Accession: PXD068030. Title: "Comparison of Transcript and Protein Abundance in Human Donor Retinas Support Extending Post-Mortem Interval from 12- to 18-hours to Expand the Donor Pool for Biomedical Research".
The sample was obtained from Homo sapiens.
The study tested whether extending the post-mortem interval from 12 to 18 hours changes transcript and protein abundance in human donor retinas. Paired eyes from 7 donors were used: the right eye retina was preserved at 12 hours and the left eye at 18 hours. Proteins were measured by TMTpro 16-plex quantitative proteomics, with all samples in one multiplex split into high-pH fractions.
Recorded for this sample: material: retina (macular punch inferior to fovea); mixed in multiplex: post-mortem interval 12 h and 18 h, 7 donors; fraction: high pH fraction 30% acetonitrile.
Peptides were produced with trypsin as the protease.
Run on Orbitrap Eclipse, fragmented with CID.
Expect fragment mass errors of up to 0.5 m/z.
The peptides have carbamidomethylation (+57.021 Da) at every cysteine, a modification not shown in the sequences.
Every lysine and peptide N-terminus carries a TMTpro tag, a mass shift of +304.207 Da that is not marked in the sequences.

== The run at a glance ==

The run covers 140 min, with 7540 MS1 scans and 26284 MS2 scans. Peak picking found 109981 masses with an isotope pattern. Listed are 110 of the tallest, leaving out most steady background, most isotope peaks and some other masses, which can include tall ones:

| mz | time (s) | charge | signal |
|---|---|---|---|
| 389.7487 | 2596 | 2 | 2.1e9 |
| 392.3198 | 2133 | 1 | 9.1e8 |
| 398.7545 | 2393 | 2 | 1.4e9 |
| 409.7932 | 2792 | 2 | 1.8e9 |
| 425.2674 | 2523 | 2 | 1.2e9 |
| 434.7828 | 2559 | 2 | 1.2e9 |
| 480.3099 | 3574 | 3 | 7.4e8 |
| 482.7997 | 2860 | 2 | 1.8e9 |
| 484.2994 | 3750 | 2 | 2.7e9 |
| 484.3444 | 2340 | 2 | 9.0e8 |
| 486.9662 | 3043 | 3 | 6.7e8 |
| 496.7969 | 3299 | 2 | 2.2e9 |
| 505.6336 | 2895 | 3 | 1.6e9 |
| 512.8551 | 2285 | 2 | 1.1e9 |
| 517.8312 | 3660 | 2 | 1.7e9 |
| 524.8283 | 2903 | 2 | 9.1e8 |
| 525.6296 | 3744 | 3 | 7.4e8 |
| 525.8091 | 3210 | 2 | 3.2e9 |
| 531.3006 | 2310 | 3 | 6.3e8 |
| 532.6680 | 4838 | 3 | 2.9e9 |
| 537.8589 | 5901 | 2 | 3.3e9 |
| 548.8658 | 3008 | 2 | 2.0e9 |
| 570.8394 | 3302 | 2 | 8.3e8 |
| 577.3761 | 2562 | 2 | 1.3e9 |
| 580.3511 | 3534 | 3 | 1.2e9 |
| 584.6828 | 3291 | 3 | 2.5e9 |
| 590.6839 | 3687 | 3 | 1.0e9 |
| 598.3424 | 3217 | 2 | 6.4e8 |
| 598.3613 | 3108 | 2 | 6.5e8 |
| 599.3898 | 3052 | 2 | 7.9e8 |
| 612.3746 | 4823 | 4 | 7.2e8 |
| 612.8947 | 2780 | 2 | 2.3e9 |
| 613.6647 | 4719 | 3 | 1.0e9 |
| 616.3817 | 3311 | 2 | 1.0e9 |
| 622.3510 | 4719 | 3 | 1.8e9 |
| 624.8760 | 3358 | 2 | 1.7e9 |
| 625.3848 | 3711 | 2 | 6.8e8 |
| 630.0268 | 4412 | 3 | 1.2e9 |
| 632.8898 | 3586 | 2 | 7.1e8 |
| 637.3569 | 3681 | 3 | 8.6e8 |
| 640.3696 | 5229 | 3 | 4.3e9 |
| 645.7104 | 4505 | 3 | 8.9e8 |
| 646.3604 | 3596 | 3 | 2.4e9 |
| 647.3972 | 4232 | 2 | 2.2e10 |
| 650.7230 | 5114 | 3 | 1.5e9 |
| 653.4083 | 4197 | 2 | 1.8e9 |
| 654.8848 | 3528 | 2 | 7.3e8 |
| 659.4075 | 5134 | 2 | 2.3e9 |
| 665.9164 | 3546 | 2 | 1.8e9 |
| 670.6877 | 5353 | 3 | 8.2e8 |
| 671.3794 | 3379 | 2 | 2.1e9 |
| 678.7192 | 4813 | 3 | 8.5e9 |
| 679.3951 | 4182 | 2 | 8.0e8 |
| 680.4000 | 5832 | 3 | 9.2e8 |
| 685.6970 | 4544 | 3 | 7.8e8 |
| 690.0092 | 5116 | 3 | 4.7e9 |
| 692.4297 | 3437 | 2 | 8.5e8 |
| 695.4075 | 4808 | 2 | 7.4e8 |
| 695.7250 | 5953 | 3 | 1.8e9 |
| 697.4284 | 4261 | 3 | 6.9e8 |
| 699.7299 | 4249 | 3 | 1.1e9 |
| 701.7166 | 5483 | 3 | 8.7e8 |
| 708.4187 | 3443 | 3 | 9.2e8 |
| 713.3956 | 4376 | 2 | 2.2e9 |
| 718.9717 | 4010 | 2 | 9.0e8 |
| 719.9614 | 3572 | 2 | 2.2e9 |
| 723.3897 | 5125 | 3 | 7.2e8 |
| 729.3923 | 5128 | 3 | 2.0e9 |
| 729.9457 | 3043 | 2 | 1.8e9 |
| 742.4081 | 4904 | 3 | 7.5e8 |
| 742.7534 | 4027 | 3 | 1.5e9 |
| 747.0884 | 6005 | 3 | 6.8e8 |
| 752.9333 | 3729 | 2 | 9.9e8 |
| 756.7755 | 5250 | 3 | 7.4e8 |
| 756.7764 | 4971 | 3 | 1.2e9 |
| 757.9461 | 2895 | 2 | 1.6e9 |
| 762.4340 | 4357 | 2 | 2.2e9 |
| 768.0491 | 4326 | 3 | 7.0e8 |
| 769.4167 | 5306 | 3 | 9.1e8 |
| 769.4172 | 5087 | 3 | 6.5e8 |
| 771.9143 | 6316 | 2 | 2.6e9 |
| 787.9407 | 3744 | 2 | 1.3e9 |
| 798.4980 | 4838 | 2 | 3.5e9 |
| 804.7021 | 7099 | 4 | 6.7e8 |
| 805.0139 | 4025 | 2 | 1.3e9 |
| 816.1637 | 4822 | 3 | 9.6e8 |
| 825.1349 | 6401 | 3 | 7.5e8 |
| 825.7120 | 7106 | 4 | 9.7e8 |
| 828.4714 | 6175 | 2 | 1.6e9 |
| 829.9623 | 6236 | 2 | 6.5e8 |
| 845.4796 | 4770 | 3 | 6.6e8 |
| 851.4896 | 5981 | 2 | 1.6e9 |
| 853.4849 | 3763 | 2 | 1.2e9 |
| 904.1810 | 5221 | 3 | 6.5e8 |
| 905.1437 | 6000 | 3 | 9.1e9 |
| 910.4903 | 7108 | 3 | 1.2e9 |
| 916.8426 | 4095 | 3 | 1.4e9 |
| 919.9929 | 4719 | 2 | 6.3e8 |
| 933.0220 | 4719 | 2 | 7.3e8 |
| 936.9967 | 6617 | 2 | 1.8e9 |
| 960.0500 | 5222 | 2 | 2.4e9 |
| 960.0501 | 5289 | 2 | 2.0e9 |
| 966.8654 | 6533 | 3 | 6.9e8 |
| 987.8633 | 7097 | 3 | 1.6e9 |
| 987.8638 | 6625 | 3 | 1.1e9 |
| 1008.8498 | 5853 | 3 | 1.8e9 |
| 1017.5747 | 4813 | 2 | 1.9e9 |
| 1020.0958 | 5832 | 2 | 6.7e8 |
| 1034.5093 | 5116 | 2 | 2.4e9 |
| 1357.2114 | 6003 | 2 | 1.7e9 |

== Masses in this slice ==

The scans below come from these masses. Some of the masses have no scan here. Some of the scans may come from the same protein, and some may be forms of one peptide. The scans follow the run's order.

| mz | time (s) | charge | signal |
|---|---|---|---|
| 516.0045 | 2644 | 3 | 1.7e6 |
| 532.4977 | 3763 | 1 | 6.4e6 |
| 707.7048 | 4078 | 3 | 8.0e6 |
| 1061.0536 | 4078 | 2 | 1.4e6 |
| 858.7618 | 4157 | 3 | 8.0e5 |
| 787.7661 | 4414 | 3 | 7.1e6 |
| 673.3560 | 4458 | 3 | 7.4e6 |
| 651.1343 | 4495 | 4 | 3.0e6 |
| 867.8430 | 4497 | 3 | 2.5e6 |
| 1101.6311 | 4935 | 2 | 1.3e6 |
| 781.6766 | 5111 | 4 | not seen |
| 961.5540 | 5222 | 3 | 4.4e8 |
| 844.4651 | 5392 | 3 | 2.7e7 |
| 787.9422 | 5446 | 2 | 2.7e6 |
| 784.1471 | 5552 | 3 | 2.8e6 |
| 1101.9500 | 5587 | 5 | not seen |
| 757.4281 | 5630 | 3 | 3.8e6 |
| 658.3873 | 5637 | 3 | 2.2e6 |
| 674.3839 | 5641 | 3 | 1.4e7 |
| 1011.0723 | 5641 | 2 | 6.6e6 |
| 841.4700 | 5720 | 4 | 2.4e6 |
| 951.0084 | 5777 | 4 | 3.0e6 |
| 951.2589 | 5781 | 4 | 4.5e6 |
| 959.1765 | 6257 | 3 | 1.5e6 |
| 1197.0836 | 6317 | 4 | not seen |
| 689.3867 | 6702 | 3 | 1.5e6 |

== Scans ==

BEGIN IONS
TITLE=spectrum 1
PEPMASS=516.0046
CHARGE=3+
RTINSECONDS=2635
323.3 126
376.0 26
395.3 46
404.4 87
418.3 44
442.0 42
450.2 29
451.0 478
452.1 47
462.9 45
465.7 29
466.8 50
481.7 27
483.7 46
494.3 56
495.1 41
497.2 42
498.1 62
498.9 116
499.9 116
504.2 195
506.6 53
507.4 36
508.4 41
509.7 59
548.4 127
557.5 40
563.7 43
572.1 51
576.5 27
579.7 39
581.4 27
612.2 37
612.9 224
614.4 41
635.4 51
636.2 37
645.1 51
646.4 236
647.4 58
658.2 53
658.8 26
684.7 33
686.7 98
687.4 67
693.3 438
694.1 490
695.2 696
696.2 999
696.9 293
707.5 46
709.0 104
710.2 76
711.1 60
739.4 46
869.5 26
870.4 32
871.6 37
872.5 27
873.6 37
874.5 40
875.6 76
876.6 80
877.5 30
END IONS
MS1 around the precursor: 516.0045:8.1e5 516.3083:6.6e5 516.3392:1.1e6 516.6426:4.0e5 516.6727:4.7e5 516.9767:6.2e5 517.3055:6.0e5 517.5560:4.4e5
Possible peptides:
#1 VLEPVRPK (fairly confident)
Source protein: 2-aminoethanethiol dioxygenase (ADO, Q96SZ5)
Explained peaks:
b1 404.4
y5^2+ 451.0
b6^2+ 499.9
y2 548.4
b3 646.4
b3 M+1 647.4

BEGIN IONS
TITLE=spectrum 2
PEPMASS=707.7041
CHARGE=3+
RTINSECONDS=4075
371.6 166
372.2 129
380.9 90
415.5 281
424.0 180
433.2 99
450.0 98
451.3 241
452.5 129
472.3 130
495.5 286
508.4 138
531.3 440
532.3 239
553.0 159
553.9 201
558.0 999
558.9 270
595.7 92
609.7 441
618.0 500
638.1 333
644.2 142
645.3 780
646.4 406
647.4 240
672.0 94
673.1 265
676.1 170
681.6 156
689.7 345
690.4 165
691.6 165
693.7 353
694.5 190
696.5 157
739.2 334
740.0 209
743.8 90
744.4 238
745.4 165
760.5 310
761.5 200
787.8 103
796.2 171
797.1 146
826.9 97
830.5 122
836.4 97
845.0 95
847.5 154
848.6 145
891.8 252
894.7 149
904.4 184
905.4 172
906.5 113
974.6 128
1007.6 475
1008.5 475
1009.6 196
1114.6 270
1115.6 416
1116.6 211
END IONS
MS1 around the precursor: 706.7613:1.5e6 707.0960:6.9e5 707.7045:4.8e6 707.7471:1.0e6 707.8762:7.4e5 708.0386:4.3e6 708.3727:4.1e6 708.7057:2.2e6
Possible peptides:
#1 QLTLSCPLCVNPVCR (confident)
Source protein: Ferrochelatase, mitochondrial (FECH, P22830)
Explained peaks:
b1 433.2
y4 531.3
b7^2+ 553.0
y9^2+ 558.0
b8^2+ 609.7
y10^2+ 638.1
y5 645.3
y5 M+1 646.4
y11^2+ 681.6
b9^2+ 689.7
b10^2+ 739.2
y6 744.4
b4 760.5
b5-NH3 830.5
b5 847.5
y7 904.4
b6 1007.6
y9 1114.6

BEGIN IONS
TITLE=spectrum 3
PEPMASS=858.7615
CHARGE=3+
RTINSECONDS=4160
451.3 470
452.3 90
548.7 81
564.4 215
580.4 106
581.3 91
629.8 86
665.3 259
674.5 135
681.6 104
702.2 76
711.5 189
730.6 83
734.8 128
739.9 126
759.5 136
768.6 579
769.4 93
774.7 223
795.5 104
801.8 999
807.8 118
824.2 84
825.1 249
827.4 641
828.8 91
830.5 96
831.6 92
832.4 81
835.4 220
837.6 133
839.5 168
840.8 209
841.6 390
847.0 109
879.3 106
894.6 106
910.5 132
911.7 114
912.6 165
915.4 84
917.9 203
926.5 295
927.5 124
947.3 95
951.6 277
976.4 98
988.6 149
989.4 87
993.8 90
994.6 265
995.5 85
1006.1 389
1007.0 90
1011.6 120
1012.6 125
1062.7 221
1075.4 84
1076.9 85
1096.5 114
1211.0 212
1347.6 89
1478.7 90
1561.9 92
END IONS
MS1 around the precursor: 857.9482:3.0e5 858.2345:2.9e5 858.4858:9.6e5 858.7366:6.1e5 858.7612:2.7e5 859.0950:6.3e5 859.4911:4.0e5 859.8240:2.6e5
Possible peptides:
#1 FGDYQCNSAMGISQM[+15.9949]LK (confident)
Source protein: Arginine--tRNA ligase, cytoplasmic (RARS1, P54136)
Explained peaks:
y1 451.3
y2 564.4
b8-H2O^2+ 629.8
b9-H2O^2+ 665.3
b9^2+ 674.5
y3 711.5
b10^2+ 739.9
b11^2+ 768.6
b4-H2O 769.4
b12^2+ 825.1
y12^2+ 830.5
y4 839.5
y13^2+ 894.6
b5 915.4
y5 926.5
y5 M+1 927.5
b15^2+ 1006.1
b16^2+ 1062.7
b6 1075.4
y7 1096.5
b9 1347.6
b10 1478.7

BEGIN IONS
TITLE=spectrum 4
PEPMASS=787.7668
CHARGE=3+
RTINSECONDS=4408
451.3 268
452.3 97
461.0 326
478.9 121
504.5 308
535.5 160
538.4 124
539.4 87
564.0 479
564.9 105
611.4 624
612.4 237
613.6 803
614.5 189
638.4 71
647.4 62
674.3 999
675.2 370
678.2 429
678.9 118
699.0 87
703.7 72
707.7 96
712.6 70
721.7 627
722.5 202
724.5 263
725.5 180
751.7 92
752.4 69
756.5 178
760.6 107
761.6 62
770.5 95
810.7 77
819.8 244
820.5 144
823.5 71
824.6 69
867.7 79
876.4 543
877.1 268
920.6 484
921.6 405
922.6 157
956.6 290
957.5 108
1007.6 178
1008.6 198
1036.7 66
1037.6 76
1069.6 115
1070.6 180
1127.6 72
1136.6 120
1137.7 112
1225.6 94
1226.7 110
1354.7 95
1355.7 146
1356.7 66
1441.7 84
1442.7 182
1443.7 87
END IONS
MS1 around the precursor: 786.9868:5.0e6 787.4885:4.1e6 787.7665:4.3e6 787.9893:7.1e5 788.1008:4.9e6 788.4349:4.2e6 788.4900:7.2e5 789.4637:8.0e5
Possible peptides:
#1 SCQYILGVESPVICK (confident)
Source protein: Endoplasmic reticulum lectin 1 (ERLEC1, Q96DZ1)
Explained peaks:
y1 451.3
y1 M+1 452.3
y5^2+ 461.0
y6^2+ 504.5
b7^2+ 564.0
y2 611.4
y2 M+1 612.4
b8^2+ 613.6
b9^2+ 678.2
y10^2+ 703.7
b10-H2O^2+ 712.6
b10^2+ 721.7
y3 724.5
b12^2+ 819.8
y4 823.5
b13^2+ 876.4
y5 920.6
b5 956.6
b5 M+1 957.5
y6 1007.6
b6 1069.6
y7 1136.6
b8 1225.6
b9 1354.7
b10 1441.7

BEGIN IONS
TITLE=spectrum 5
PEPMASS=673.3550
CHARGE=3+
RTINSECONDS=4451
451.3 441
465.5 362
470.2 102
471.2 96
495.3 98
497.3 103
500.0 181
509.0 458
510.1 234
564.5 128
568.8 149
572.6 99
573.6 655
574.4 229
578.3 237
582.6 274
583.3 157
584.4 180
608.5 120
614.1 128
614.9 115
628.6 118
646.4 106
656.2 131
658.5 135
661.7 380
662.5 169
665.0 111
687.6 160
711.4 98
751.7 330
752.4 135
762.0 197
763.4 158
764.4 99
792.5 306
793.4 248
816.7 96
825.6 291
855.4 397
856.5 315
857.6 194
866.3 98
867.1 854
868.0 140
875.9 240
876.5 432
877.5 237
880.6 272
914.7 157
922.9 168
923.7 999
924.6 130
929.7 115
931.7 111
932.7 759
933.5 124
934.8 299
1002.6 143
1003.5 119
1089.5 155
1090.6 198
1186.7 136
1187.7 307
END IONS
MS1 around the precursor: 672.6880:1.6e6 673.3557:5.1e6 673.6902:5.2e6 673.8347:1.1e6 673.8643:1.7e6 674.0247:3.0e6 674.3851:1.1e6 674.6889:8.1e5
Possible peptides:
#1 EVQMHSFPLQFTLH (confident)
Source protein: Leucine-rich PPR motif-containing protein, mitochondrial (LRPPRC, P42704)
Explained peaks:
b5^2+ 465.5
b6^2+ 509.0
b7-H2O^2+ 573.6
b7^2+ 582.6
y10^2+ 614.1
b9^2+ 687.6
b10^2+ 751.7
b4 792.5
y7 855.4
b5 929.7
y8 1002.6
y9 1089.5

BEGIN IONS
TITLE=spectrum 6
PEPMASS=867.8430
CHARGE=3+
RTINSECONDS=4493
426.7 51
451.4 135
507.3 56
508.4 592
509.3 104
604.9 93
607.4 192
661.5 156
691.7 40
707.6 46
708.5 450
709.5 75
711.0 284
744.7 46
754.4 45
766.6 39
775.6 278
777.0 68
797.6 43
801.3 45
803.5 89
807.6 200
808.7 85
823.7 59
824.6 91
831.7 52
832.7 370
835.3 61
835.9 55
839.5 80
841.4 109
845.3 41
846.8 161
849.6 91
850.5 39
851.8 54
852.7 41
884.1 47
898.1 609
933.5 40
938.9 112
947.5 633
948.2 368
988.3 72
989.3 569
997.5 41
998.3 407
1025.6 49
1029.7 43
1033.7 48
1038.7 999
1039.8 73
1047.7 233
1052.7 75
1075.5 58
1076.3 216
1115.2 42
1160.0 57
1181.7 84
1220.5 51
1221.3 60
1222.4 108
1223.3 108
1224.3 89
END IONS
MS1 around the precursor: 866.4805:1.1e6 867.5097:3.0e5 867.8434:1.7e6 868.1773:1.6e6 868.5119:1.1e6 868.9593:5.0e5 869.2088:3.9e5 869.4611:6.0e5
Possible peptides:
#1 KDQVELVENMVTVGK (confident)
Source protein: Adenosine 5'-monophosphoramidase HINT3 (HINT3, Q9NQE9)
Explained peaks:
y1 451.4
y2 508.4
y2 M+1 509.3
b5^2+ 604.9
y3 607.4
b6^2+ 661.5
y4 708.5
b7^2+ 711.0
b8^2+ 775.6
y5 807.6
y5 M+1 808.7
a2 824.6
b9^2+ 832.7
b10^2+ 898.1
b11^2+ 947.5
b12-H2O^2+ 989.3
b12^2+ 998.3
b13-H2O^2+ 1038.7
b13^2+ 1047.7
y7 1052.7
b14^2+ 1076.3
y8 1181.7

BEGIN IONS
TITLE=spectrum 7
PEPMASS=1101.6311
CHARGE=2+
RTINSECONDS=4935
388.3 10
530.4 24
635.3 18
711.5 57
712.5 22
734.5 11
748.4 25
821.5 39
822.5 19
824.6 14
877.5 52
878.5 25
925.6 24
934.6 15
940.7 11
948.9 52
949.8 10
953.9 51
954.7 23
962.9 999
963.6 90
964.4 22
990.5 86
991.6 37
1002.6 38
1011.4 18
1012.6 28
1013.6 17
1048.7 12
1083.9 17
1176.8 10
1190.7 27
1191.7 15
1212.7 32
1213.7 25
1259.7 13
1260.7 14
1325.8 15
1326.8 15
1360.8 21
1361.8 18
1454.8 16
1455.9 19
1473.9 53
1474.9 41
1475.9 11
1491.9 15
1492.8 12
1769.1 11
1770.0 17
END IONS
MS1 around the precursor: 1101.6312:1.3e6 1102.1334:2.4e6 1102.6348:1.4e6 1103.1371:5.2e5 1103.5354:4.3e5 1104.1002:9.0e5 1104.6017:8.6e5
Possible peptides:
#1 ENSIEILSSTIKPY (confident)
Source protein: CXXC motif containing zinc binding protein (CZIB, Q9NWV4)
Explained peaks:
b2-H2O 530.4
b3 635.3
y3 711.5
y3 M+1 712.5
b4 748.4
b5 877.5
b5 M+1 878.5
y5 925.6
b12^2+ 962.9
b6 990.5
b6 M+1 991.6
y6 1012.6
y6 M+1 1013.6
b8 1190.7
b8 M+1 1191.7
y8 1212.7
y8 M+1 1213.7
b9-H2O 1259.7
b9-NH3 1260.7
b10-H2O 1360.8
b11-H2O 1473.9

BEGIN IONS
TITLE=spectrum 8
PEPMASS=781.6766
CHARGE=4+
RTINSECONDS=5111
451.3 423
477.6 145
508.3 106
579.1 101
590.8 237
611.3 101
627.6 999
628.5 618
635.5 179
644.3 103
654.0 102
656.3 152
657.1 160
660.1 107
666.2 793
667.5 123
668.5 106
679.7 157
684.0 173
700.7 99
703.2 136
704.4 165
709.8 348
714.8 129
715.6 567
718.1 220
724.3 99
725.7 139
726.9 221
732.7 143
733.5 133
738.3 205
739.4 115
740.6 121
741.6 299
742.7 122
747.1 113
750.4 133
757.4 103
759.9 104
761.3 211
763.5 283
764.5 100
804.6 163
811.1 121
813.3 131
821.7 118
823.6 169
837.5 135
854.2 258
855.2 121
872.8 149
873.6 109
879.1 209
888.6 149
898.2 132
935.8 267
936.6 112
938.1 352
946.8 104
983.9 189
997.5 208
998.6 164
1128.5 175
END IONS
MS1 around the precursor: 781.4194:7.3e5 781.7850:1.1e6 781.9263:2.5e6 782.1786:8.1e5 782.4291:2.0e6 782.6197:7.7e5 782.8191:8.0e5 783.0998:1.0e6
Possible peptides:
#1 IIHTDIKPENILMCVDDAYVR (confident)
Source protein: SRSF protein kinase 2 (SRPK2, P78362)
Explained peaks:
y4 508.3
b12^3+ 666.2
y15^3+ or b13^3+ 709.8
b7^2+ 715.6
y6 738.3
y6 M+1 739.4
y7 837.5
y8 997.5
y9 1128.5

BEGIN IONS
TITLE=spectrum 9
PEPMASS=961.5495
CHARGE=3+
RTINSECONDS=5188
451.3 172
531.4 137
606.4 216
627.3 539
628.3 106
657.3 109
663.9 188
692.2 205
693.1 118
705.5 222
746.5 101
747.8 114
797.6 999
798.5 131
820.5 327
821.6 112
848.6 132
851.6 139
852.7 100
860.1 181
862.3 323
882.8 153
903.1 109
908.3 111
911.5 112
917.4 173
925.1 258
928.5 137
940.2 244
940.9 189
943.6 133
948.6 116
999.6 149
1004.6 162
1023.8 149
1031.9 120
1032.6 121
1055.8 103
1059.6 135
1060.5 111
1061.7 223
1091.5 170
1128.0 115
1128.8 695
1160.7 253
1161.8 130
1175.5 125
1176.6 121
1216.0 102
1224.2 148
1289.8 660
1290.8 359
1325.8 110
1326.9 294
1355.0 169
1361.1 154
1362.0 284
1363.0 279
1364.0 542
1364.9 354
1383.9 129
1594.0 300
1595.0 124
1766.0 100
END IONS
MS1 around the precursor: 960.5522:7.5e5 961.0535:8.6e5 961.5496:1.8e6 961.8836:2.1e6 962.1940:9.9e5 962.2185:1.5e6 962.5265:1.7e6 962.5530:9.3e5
Possible peptides:
#1 MGLVDQLVEPLGPGLKPPEER (confident)
Source protein: Trifunctional enzyme subunit alpha, mitochondrial (HADHA, P40939)
Explained peaks:
b3 606.4
y5 627.3
y5 M+1 628.3
b4 705.5
y12^2+ 797.6
b5 820.5
b5 M+1 821.6
y13^2+ 862.3
y14^2+ 911.5
b6 948.6
y6 1059.6
y6 M+1 1060.5
b7 1061.7
b16^2+ 1128.8
b8 1160.7
b8 M+1 1161.8
y20^2+ 1224.2
b9 1289.8
b9 M+1 1290.8
y9 1326.9
b20^2+ 1355.0
y10 1383.9
y12 1594.0
y12 M+1 1595.0

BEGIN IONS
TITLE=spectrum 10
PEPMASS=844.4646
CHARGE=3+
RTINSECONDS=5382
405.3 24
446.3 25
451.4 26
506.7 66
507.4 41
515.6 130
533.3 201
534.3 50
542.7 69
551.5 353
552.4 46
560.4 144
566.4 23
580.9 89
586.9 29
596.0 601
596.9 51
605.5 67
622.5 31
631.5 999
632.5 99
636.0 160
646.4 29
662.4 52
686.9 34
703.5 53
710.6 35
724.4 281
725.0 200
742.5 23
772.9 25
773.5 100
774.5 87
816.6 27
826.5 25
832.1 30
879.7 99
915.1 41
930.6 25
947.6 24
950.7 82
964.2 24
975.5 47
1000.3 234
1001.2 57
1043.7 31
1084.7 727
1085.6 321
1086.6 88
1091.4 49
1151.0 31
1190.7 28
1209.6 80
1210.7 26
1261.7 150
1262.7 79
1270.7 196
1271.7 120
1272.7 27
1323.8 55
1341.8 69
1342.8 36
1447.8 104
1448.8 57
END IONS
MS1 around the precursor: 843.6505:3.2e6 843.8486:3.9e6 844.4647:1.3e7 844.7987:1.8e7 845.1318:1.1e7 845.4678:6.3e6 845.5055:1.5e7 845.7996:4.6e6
Possible peptides:
#1 LIDAETTAAAWPNVAAVSITGR (confident)
Source protein: Triokinase/FMN cyclase (TKFC, Q3LXA3)
Explained peaks:
y4 446.3
y5 533.3
y5 M+1 534.3
b8^2+ 560.4
b9^2+ 596.0
b10^2+ 631.5
y6 632.5
y12^2+ 636.0
b3 646.4
y13-H2O^2+ 662.4
y7 703.5
b11^2+ 724.4
y15^2+ 742.5
y8 774.5
b14^2+ 879.7
b15^2+ 915.1
b6 947.6
b16^2+ 950.7
b17^2+ 1000.3
b18^2+ 1043.7
y11 1084.7
y11 M+1 1085.6
b9 1190.7
b10 1261.7
b10 M+1 1262.7
y12 1270.7
y12 M+1 1271.7
y13-H2O 1323.8
y13 1341.8
y13 M+1 1342.8
b11 1447.8
b11 M+1 1448.8

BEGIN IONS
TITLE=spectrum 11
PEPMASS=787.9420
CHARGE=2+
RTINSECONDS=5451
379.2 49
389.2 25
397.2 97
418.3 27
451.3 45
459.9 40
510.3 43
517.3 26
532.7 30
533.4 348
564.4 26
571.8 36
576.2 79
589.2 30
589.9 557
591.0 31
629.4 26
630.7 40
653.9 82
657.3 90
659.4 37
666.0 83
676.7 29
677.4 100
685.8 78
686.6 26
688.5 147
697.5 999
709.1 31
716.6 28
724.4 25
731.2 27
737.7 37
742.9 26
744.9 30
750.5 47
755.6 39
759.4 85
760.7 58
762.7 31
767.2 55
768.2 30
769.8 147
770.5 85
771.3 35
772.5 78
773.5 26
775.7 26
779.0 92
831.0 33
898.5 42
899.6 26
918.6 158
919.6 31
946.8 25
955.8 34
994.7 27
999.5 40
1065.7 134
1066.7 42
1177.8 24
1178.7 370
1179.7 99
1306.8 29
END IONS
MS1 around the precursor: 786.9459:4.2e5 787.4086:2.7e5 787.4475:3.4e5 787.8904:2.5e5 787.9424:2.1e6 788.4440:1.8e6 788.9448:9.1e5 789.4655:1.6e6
Possible peptides:
#1 SALTIQFIQSY (confident)
Source protein: Ras-related protein R-Ras2 (RRAS2, P62070) (or a close relative)
Explained peaks:
y3-H2O 379.2
y3 397.2
y4 510.3
y5 657.3
b4-H2O 659.4
b4 677.4
b5-H2O 772.5
b5-H2O M+1 773.5
precursor-H2O^2+ 779.0
y7 898.5
y7 M+1 899.6
b6 918.6
b6 M+1 919.6
y8 999.5
b7 1065.7
b7 M+1 1066.7
b8 1178.7
b8 M+1 1179.7
b9 1306.8

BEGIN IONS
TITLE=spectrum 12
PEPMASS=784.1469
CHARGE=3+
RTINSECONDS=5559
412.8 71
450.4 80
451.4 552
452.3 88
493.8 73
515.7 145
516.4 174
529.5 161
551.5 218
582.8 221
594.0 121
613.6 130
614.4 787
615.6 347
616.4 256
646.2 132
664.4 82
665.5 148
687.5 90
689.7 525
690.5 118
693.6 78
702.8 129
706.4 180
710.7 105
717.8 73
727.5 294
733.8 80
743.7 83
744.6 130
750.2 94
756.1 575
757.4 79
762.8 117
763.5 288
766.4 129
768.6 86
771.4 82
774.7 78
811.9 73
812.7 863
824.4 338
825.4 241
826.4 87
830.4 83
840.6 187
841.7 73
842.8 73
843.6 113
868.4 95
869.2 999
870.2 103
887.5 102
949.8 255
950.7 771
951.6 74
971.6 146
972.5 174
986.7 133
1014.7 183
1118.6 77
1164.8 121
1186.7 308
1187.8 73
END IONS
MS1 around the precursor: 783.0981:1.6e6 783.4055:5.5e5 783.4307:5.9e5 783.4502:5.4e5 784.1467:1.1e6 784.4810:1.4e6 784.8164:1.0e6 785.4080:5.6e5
Possible peptides:
#1 IEQVIVAEPGAVLLYK (confident)
Source protein: Conserved oligomeric Golgi complex subunit 6 (COG6, Q9Y2V7)
Explained peaks:
y1 451.4
y1 M+1 452.3
b2-H2O or b7^2+ 529.5
y8^2+ 582.8
b8^2+ 594.0
y2 614.4
y2 M+1 615.6
b11^2+ 706.4
y3 727.5
b12^2+ 756.1
b4-NH3 757.4
b13^2+ 812.7
y4 840.6
y4 M+1 841.7
b14^2+ 869.2
b5 887.5
b15^2+ 950.7
b6 986.7
y8 1164.8
b8 1186.7
b8 M+1 1187.8

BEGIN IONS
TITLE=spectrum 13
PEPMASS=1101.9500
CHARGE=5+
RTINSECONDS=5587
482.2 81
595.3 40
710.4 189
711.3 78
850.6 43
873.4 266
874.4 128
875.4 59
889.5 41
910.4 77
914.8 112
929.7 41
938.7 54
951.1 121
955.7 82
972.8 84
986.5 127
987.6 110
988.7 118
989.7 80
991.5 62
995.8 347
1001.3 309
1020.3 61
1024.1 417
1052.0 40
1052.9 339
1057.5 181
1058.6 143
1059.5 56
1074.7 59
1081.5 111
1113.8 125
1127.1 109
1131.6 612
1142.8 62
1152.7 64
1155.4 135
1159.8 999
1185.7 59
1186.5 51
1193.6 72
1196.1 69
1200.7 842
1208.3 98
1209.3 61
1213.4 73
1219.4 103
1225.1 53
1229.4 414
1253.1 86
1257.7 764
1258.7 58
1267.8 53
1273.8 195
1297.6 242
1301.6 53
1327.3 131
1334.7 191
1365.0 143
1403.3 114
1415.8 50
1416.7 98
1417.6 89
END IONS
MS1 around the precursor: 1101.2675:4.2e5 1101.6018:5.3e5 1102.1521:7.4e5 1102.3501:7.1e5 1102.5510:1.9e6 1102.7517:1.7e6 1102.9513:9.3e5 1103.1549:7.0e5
Possible peptides: unidentified

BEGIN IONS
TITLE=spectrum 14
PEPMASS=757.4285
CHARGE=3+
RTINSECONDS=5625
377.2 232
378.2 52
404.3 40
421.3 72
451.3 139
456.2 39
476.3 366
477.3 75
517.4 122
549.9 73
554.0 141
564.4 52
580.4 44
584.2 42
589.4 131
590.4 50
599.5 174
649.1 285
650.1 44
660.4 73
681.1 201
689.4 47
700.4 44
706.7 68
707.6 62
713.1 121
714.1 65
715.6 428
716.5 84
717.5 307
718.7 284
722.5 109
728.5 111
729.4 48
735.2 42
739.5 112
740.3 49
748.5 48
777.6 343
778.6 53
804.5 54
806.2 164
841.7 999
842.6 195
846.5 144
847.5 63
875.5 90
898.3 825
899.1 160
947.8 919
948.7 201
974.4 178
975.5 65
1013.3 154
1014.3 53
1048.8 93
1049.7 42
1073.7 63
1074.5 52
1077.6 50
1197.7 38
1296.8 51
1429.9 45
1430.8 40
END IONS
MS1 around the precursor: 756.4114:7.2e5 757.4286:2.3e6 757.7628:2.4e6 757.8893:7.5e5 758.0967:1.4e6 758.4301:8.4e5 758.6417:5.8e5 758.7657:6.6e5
Possible peptides:
#1 VLPNLPCVVQEGAIVMAR (confident)
Source protein: Pyrroline-5-carboxylate reductase 3 (PYCR3, Q53H96)
Explained peaks:
y3 377.2
y3 M+1 378.2
b1 404.3
y4 476.3
y4 M+1 477.3
b2 517.4
y5 589.4
y5 M+1 590.4
b8^2+ 599.5
b9^2+ 649.1
y6 660.4
b10^2+ 713.1
y13^2+ 715.6
y7 717.5
b4 728.5
b4 M+1 729.4
b11^2+ 777.6
b12^2+ 806.2
b13^2+ or b5 841.7
y8 846.5
y8 M+1 847.5
b14^2+ 898.3
b15^2+ 947.8
y9 974.4
y9 M+1 975.5
b16^2+ 1013.3
b17^2+ 1048.8
y10 1073.7
y10 M+1 1074.5
b8 1197.7
b9 1296.8
y13 1429.9
y13 M+1 1430.8

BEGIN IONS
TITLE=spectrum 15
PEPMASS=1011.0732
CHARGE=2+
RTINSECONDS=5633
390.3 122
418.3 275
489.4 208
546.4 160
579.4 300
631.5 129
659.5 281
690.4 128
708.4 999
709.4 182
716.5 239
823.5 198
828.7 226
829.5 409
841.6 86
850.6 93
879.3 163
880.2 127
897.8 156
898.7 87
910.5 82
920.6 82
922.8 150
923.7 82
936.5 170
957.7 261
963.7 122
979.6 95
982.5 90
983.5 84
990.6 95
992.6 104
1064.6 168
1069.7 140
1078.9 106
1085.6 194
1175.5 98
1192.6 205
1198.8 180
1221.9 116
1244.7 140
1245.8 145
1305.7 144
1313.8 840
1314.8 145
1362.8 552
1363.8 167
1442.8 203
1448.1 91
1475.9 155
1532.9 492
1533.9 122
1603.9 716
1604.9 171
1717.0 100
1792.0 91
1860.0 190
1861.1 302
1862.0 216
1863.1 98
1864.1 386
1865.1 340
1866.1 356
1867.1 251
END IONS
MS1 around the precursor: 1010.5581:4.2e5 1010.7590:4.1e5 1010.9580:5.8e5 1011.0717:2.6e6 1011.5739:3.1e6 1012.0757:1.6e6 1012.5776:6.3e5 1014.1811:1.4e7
Possible peptides:
#1 LAGLGLQQLDEGLFSR (confident)
Source protein: Vasorin (VASN, Q6EMK4)
Explained peaks:
a1 390.3
b1 418.3
b2 489.4
b3 546.4
y5 579.4
a4 631.5
b4 659.5
y6-H2O 690.4
y6 708.4
y6 M+1 709.4
b5 716.5
y7 823.5
b6 829.5
y8 936.5
b7 957.7
y9 1064.6
b8 1085.6
y10 1192.6
b9 1198.8
y11 1305.7
b10 1313.8
b10 M+1 1314.8
y12 1362.8
y12 M+1 1363.8
b11 1442.8
y13 1475.9
y14 1532.9
y14 M+1 1533.9
y15 1603.9
y15 M+1 1604.9

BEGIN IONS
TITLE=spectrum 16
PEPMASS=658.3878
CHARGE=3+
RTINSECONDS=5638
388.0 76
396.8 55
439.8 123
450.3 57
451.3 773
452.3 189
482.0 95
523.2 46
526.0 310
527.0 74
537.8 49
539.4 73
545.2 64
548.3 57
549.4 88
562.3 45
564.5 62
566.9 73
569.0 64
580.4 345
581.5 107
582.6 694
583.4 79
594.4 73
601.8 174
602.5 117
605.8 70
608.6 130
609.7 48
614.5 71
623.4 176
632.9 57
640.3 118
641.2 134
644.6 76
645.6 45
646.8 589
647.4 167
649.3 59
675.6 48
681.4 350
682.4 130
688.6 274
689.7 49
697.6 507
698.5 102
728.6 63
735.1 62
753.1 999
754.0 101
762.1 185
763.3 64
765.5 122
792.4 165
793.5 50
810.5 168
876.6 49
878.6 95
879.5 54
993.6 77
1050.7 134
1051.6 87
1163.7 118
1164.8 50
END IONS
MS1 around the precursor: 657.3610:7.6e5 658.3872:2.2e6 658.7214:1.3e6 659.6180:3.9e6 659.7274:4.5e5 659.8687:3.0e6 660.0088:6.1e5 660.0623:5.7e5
Possible peptides:
#1 ILAYIDGLETEK (confident)
Source protein: N-terminal kinase-like protein (SCYL1, Q96KG9)
Explained peaks:
b5^2+ 439.8
y1 451.3
y1 M+1 452.3
y6-H2O^2+ 482.0
b7^2+ 526.0
y7-H2O^2+ 539.4
y7^2+ 548.3
y2 580.4
y2 M+1 581.5
b8^2+ 582.6
b3 602.5
b9^2+ 646.8
y3 681.4
y3 M+1 682.4
b10-H2O^2+ 688.6
b10^2+ 697.6
b11-H2O^2+ 753.1
b11^2+ 762.1
b4 765.5
y4-H2O 792.4
y4 810.5
b5 878.6
b5 M+1 879.5
b6 993.6
b7 1050.7
b7 M+1 1051.6
b8 1163.7
b8 M+1 1164.8

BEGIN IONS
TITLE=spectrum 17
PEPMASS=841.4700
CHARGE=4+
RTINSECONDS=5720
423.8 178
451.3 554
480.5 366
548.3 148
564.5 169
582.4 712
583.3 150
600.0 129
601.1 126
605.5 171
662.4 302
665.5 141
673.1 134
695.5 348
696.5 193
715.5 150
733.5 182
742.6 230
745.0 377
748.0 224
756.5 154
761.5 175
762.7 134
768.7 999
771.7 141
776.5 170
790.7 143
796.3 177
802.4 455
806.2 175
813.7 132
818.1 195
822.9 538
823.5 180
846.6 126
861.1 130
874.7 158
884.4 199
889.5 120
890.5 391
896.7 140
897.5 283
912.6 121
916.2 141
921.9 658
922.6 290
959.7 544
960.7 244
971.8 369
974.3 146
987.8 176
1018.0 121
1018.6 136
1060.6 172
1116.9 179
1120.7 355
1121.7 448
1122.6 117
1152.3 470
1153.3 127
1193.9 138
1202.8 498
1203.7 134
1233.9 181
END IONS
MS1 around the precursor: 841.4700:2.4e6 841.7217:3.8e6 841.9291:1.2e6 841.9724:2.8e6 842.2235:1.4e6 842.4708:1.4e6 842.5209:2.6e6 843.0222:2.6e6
Possible peptides:
#1 SVLELIPELNEKEEAYN[+0.9840]SLMK (leaning)
#2 SVLELIPELN[+0.9840]EKEEAYNSLMK (doubtful)
The peaks do not settle the modification site.
Source protein: Leucine-rich PPR motif-containing protein, mitochondrial (LRPPRC, P42704)
Explained peaks (top candidate):
y1 451.3
y2 582.4
y2 M+1 583.3
y3 695.5
y3 M+1 696.5
b4 733.5
b11^2+ 771.7
y15^3+ 802.4
b5 846.6
y5 897.5
b6 959.7
b6 M+1 960.7
b12^2+ 987.8
y6 1060.6
b14^2+ 1116.9
b15^2+ 1152.3
y15^2+ 1202.8
b16^2+ 1233.9

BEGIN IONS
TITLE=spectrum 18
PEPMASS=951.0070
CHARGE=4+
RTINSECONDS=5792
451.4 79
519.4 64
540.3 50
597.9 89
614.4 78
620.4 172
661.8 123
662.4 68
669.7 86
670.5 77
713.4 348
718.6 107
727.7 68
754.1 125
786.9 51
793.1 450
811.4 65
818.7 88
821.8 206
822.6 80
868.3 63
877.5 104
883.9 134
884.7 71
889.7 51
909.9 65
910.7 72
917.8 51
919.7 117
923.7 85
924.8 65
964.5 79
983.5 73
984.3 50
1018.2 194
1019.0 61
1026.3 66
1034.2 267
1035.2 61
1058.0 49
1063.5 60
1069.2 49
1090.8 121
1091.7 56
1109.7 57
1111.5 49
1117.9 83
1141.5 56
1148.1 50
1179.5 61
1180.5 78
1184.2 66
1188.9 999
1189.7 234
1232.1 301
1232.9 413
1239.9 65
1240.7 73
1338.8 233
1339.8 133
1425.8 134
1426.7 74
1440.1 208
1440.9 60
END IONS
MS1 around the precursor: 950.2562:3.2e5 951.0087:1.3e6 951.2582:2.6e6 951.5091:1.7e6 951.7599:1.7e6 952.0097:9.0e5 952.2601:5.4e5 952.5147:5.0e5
Possible peptides:
#1 TLTQESCDVSPVLTQAMEALQDRPVLYK (confident)
Source protein: Conserved oligomeric Golgi complex subunit 6 (COG6, Q9Y2V7)
Explained peaks:
y1 451.4
b2 519.4
y7^2+ 597.9
y2 614.4
b3 620.4
b10^2+ 713.4
y9^2+ 718.6
y10^2+ 754.1
y18^3+ 793.1
y11^2+ 818.7
b5 877.5
y13^2+ 919.7
y5 923.7
b6 964.5
b16^2+ 1018.2
y15^2+ 1034.2
y16^2+ 1090.8
b18^2+ 1148.1
y18^2+ 1188.9
y19^2+ 1232.1
b9 1338.8
b9 M+1 1339.8
b10 1425.8
b10 M+1 1426.7
b23^2+ 1440.1

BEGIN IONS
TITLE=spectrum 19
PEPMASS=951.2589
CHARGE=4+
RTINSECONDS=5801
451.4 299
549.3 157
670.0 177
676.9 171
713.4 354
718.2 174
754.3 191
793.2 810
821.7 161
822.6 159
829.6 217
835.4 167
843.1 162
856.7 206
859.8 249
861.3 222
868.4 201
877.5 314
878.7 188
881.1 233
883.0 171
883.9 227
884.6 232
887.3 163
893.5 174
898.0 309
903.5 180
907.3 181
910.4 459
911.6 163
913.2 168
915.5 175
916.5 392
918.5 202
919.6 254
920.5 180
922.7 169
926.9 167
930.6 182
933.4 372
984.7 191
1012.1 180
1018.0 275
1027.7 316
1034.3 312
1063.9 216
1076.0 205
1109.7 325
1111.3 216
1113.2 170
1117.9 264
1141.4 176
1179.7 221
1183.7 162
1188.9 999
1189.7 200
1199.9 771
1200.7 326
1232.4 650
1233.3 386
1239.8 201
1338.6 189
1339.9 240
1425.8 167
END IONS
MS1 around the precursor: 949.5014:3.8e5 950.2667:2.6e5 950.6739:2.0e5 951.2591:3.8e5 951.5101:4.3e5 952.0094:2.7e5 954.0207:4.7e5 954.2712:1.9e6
Possible peptides:
#1 TLTQESCDVSPVLTQAMEALQDRPVLYK isolated at M+1 (fairly confident)
Source protein: Conserved oligomeric Golgi complex subunit 6 (COG6, Q9Y2V7)
Explained peaks:
y1 451.4
y18^3+ 793.2
b5 877.5
b5 M+1 878.7
y21^3+ 893.5
b14^2+ 918.5
y13^2+ 919.6
b16^2+ 1018.0
y15^2+ 1034.3
b19^2+ 1183.7
y18^2+ 1188.9
y19^2+ 1232.4
b9 1338.6
b10 1425.8

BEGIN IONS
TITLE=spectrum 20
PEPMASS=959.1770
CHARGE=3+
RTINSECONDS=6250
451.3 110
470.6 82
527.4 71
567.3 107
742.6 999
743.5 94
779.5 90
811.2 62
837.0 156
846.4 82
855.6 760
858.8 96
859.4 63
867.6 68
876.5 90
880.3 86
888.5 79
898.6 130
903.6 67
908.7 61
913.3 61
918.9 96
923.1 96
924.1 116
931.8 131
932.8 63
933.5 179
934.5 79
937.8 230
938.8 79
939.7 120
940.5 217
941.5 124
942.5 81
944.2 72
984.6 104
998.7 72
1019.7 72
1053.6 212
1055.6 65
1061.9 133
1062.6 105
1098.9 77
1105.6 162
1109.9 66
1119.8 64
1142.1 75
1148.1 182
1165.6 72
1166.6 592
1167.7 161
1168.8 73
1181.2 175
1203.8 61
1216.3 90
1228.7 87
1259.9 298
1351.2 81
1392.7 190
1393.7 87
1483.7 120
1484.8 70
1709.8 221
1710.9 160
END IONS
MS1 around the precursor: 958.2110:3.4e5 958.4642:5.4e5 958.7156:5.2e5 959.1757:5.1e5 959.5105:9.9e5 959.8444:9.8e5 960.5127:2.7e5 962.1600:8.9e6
Possible peptides:
#1 DFPFELIPEPPEGGLPGPWALHR (fairly confident)
Source protein: N-terminal kinase-like protein (SCYL1, Q96KG9)
Explained peaks:
b6^2+ 527.4
b2 567.3
y14^2+ 742.6
y6 779.5
y16^2+ 855.6
b12^2+ 858.8
y8 933.5
y8 M+1 934.5
b5 940.5
b5 M+1 941.5
b6 1053.6
b7 1166.6
b7 M+1 1167.7
y22^2+ 1228.7
b22^2+ 1351.2
b9 1392.7
b9 M+1 1393.7
y14 1483.7
y14 M+1 1484.8
y16 1709.8
y16 M+1 1710.9

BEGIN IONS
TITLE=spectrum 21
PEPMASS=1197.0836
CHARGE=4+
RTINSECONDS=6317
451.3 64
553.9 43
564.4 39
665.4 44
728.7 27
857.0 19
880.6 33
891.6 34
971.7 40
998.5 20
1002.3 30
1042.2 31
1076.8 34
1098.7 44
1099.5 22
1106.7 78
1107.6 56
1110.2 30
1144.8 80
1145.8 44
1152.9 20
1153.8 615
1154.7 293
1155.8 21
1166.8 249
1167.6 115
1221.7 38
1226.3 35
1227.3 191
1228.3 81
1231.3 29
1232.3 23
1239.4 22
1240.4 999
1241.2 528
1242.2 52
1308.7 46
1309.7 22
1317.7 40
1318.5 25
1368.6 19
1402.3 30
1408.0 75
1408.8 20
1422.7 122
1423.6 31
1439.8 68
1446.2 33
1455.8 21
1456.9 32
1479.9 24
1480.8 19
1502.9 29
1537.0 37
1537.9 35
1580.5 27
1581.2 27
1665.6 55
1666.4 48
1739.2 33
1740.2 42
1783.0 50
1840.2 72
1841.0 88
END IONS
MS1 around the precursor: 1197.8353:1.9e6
Possible peptides:
#1 YVGFDSWDMYNVGEHN[+0.9840]LFPGPIDNSGLFSDPESQTLK (leaning)
#2 YVGFDSWDMYN[+0.9840]VGEHNLFPGPIDNSGLFSDPESQTLK (doubtful)
The peaks do not settle the modification site.
Source protein: Ubiquitin carboxyl-terminal hydrolase 4 (USP4, Q13107), if the peptide is right
Explained peaks (top candidate):
y1 451.3
y7^2+ 553.9
y2 564.4
y3 665.4
y5 880.6
y15^2+ 971.7
y7 1106.7
y7 M+1 1107.6
y19-H2O^2+ 1144.8
y19^2+ 1153.8
b17^2+ 1166.8
y8 1221.7
y20^2+ 1227.3
b18^2+ 1240.4
y9 1308.7
y9 M+1 1309.7
b20^2+ 1317.7
b22^2+ 1422.7
y10 1455.8
y25^2+ 1502.9
b28^2+ 1739.2
b29^2+ 1783.0

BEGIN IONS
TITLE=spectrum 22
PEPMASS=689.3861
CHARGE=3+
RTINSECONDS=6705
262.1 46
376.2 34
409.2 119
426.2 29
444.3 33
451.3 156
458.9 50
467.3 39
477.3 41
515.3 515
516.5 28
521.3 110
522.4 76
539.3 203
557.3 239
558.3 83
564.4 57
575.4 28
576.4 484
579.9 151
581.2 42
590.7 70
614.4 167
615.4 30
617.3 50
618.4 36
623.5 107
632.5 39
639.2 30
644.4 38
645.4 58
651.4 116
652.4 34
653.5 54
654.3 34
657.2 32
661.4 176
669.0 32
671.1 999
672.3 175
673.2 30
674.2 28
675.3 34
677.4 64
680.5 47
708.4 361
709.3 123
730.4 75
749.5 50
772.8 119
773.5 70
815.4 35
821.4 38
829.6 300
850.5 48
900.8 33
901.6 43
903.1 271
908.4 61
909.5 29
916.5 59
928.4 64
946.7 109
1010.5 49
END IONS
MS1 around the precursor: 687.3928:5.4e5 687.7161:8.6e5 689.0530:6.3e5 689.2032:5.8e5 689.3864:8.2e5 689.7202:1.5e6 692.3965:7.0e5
Possible peptides:
#1 LQAIGELESIGELFSR (fairly confident)
Source protein: Serine-protein kinase ATM (ATM, Q13315)
Explained peaks:
y2 262.1
y3 409.2
b7^2+ 515.3
b8^2+ 579.9
b9-H2O^2+ 614.4
b3 617.3
b9^2+ 623.5
y5 651.4
y5 M+1 652.4
y12^2+ 669.0
b10-H2O^2+ 671.1
y6 708.4
y6 M+1 709.3
b4 730.4
b12^2+ 772.8
y7 821.4
b13^2+ 829.6
b14^2+ 903.1
y8 908.4
y8 M+1 909.5
b6 916.5
b15^2+ 946.7

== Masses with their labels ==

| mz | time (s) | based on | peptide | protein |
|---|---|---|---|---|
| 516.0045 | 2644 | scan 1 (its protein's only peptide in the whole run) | VLEPVRPK | ADO (rests on one peptide) |
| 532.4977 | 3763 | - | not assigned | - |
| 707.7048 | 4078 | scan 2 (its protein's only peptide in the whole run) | QLTLSCPLCVNPVCR | FECH (rests on one peptide) |
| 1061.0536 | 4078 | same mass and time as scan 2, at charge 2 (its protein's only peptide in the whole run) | QLTLSCPLCVNPVCR | FECH (rests on one peptide) |
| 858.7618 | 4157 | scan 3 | FGDYQCNSAMGISQM[+15.9949]LK | RARS1 |
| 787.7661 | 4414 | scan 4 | SCQYILGVESPVICK | ERLEC1 |
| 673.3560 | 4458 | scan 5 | EVQMHSFPLQFTLH | LRPPRC |
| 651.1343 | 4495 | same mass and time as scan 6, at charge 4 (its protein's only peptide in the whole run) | KDQVELVENMVTVGK | HINT3 (rests on one peptide) |
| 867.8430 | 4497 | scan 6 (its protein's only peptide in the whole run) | KDQVELVENMVTVGK | HINT3 (rests on one peptide) |
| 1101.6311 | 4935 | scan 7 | ENSIEILSSTIKPY | CZIB |
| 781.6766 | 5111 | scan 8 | IIHTDIKPENILMCVDDAYVR | SRPK2 |
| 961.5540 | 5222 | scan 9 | MGLVDQLVEPLGPGLKPPEER | HADHA |
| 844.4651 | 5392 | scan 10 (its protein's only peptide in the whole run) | LIDAETTAAAWPNVAAVSITGR | TKFC (rests on one peptide) |
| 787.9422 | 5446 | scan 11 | SALTIQFIQSY | RRAS2 (or a close relative) |
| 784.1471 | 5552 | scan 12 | IEQVIVAEPGAVLLYK | COG6 |
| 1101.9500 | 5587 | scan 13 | not assigned | - |
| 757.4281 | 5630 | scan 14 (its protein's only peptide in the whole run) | VLPNLPCVVQEGAIVMAR | PYCR3 (rests on one peptide) |
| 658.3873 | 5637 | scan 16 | ILAYIDGLETEK | SCYL1 |
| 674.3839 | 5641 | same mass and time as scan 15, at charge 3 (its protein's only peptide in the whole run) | LAGLGLQQLDEGLFSR | VASN (rests on one peptide) |
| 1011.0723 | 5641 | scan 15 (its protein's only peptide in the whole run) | LAGLGLQQLDEGLFSR | VASN (rests on one peptide) |
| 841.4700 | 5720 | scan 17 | SVLELIPELNEKEEAYN[+0.9840]SLMK (site uncertain) | LRPPRC |
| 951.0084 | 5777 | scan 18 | TLTQESCDVSPVLTQAMEALQDRPVLYK | COG6 |
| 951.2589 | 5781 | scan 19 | TLTQESCDVSPVLTQAMEALQDRPVLYK isolated at M+1 | COG6 |
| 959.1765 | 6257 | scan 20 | DFPFELIPEPPEGGLPGPWALHR | SCYL1 |
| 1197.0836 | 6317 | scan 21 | YVGFDSWDMYNVGEHN[+0.9840]LFPGPIDNSGLFSDPESQTLK (uncertain) | USP4, if the peptide is right |
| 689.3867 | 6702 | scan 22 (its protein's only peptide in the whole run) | LQAIGELESIGELFSR | ATM (rests on one peptide) |

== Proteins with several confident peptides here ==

- Scans 5 and 17: 2 peptides of Leucine-rich PPR motif-containing protein, mitochondrial (LRPPRC, P42704). These scans cover residues 399-412 and 1306-1326 of its 1394 residues.
- Scans 12, 18 and 19: 2 peptides of Conserved oligomeric Golgi complex subunit 6 (COG6, Q9Y2V7). These scans cover residues 236-263 and 361-376 of its 657 residues.
- Scans 16 and 20: 2 peptides of N-terminal kinase-like protein (SCYL1, Q96KG9). These scans cover residues 11-33 and 76-87 of its 808 residues.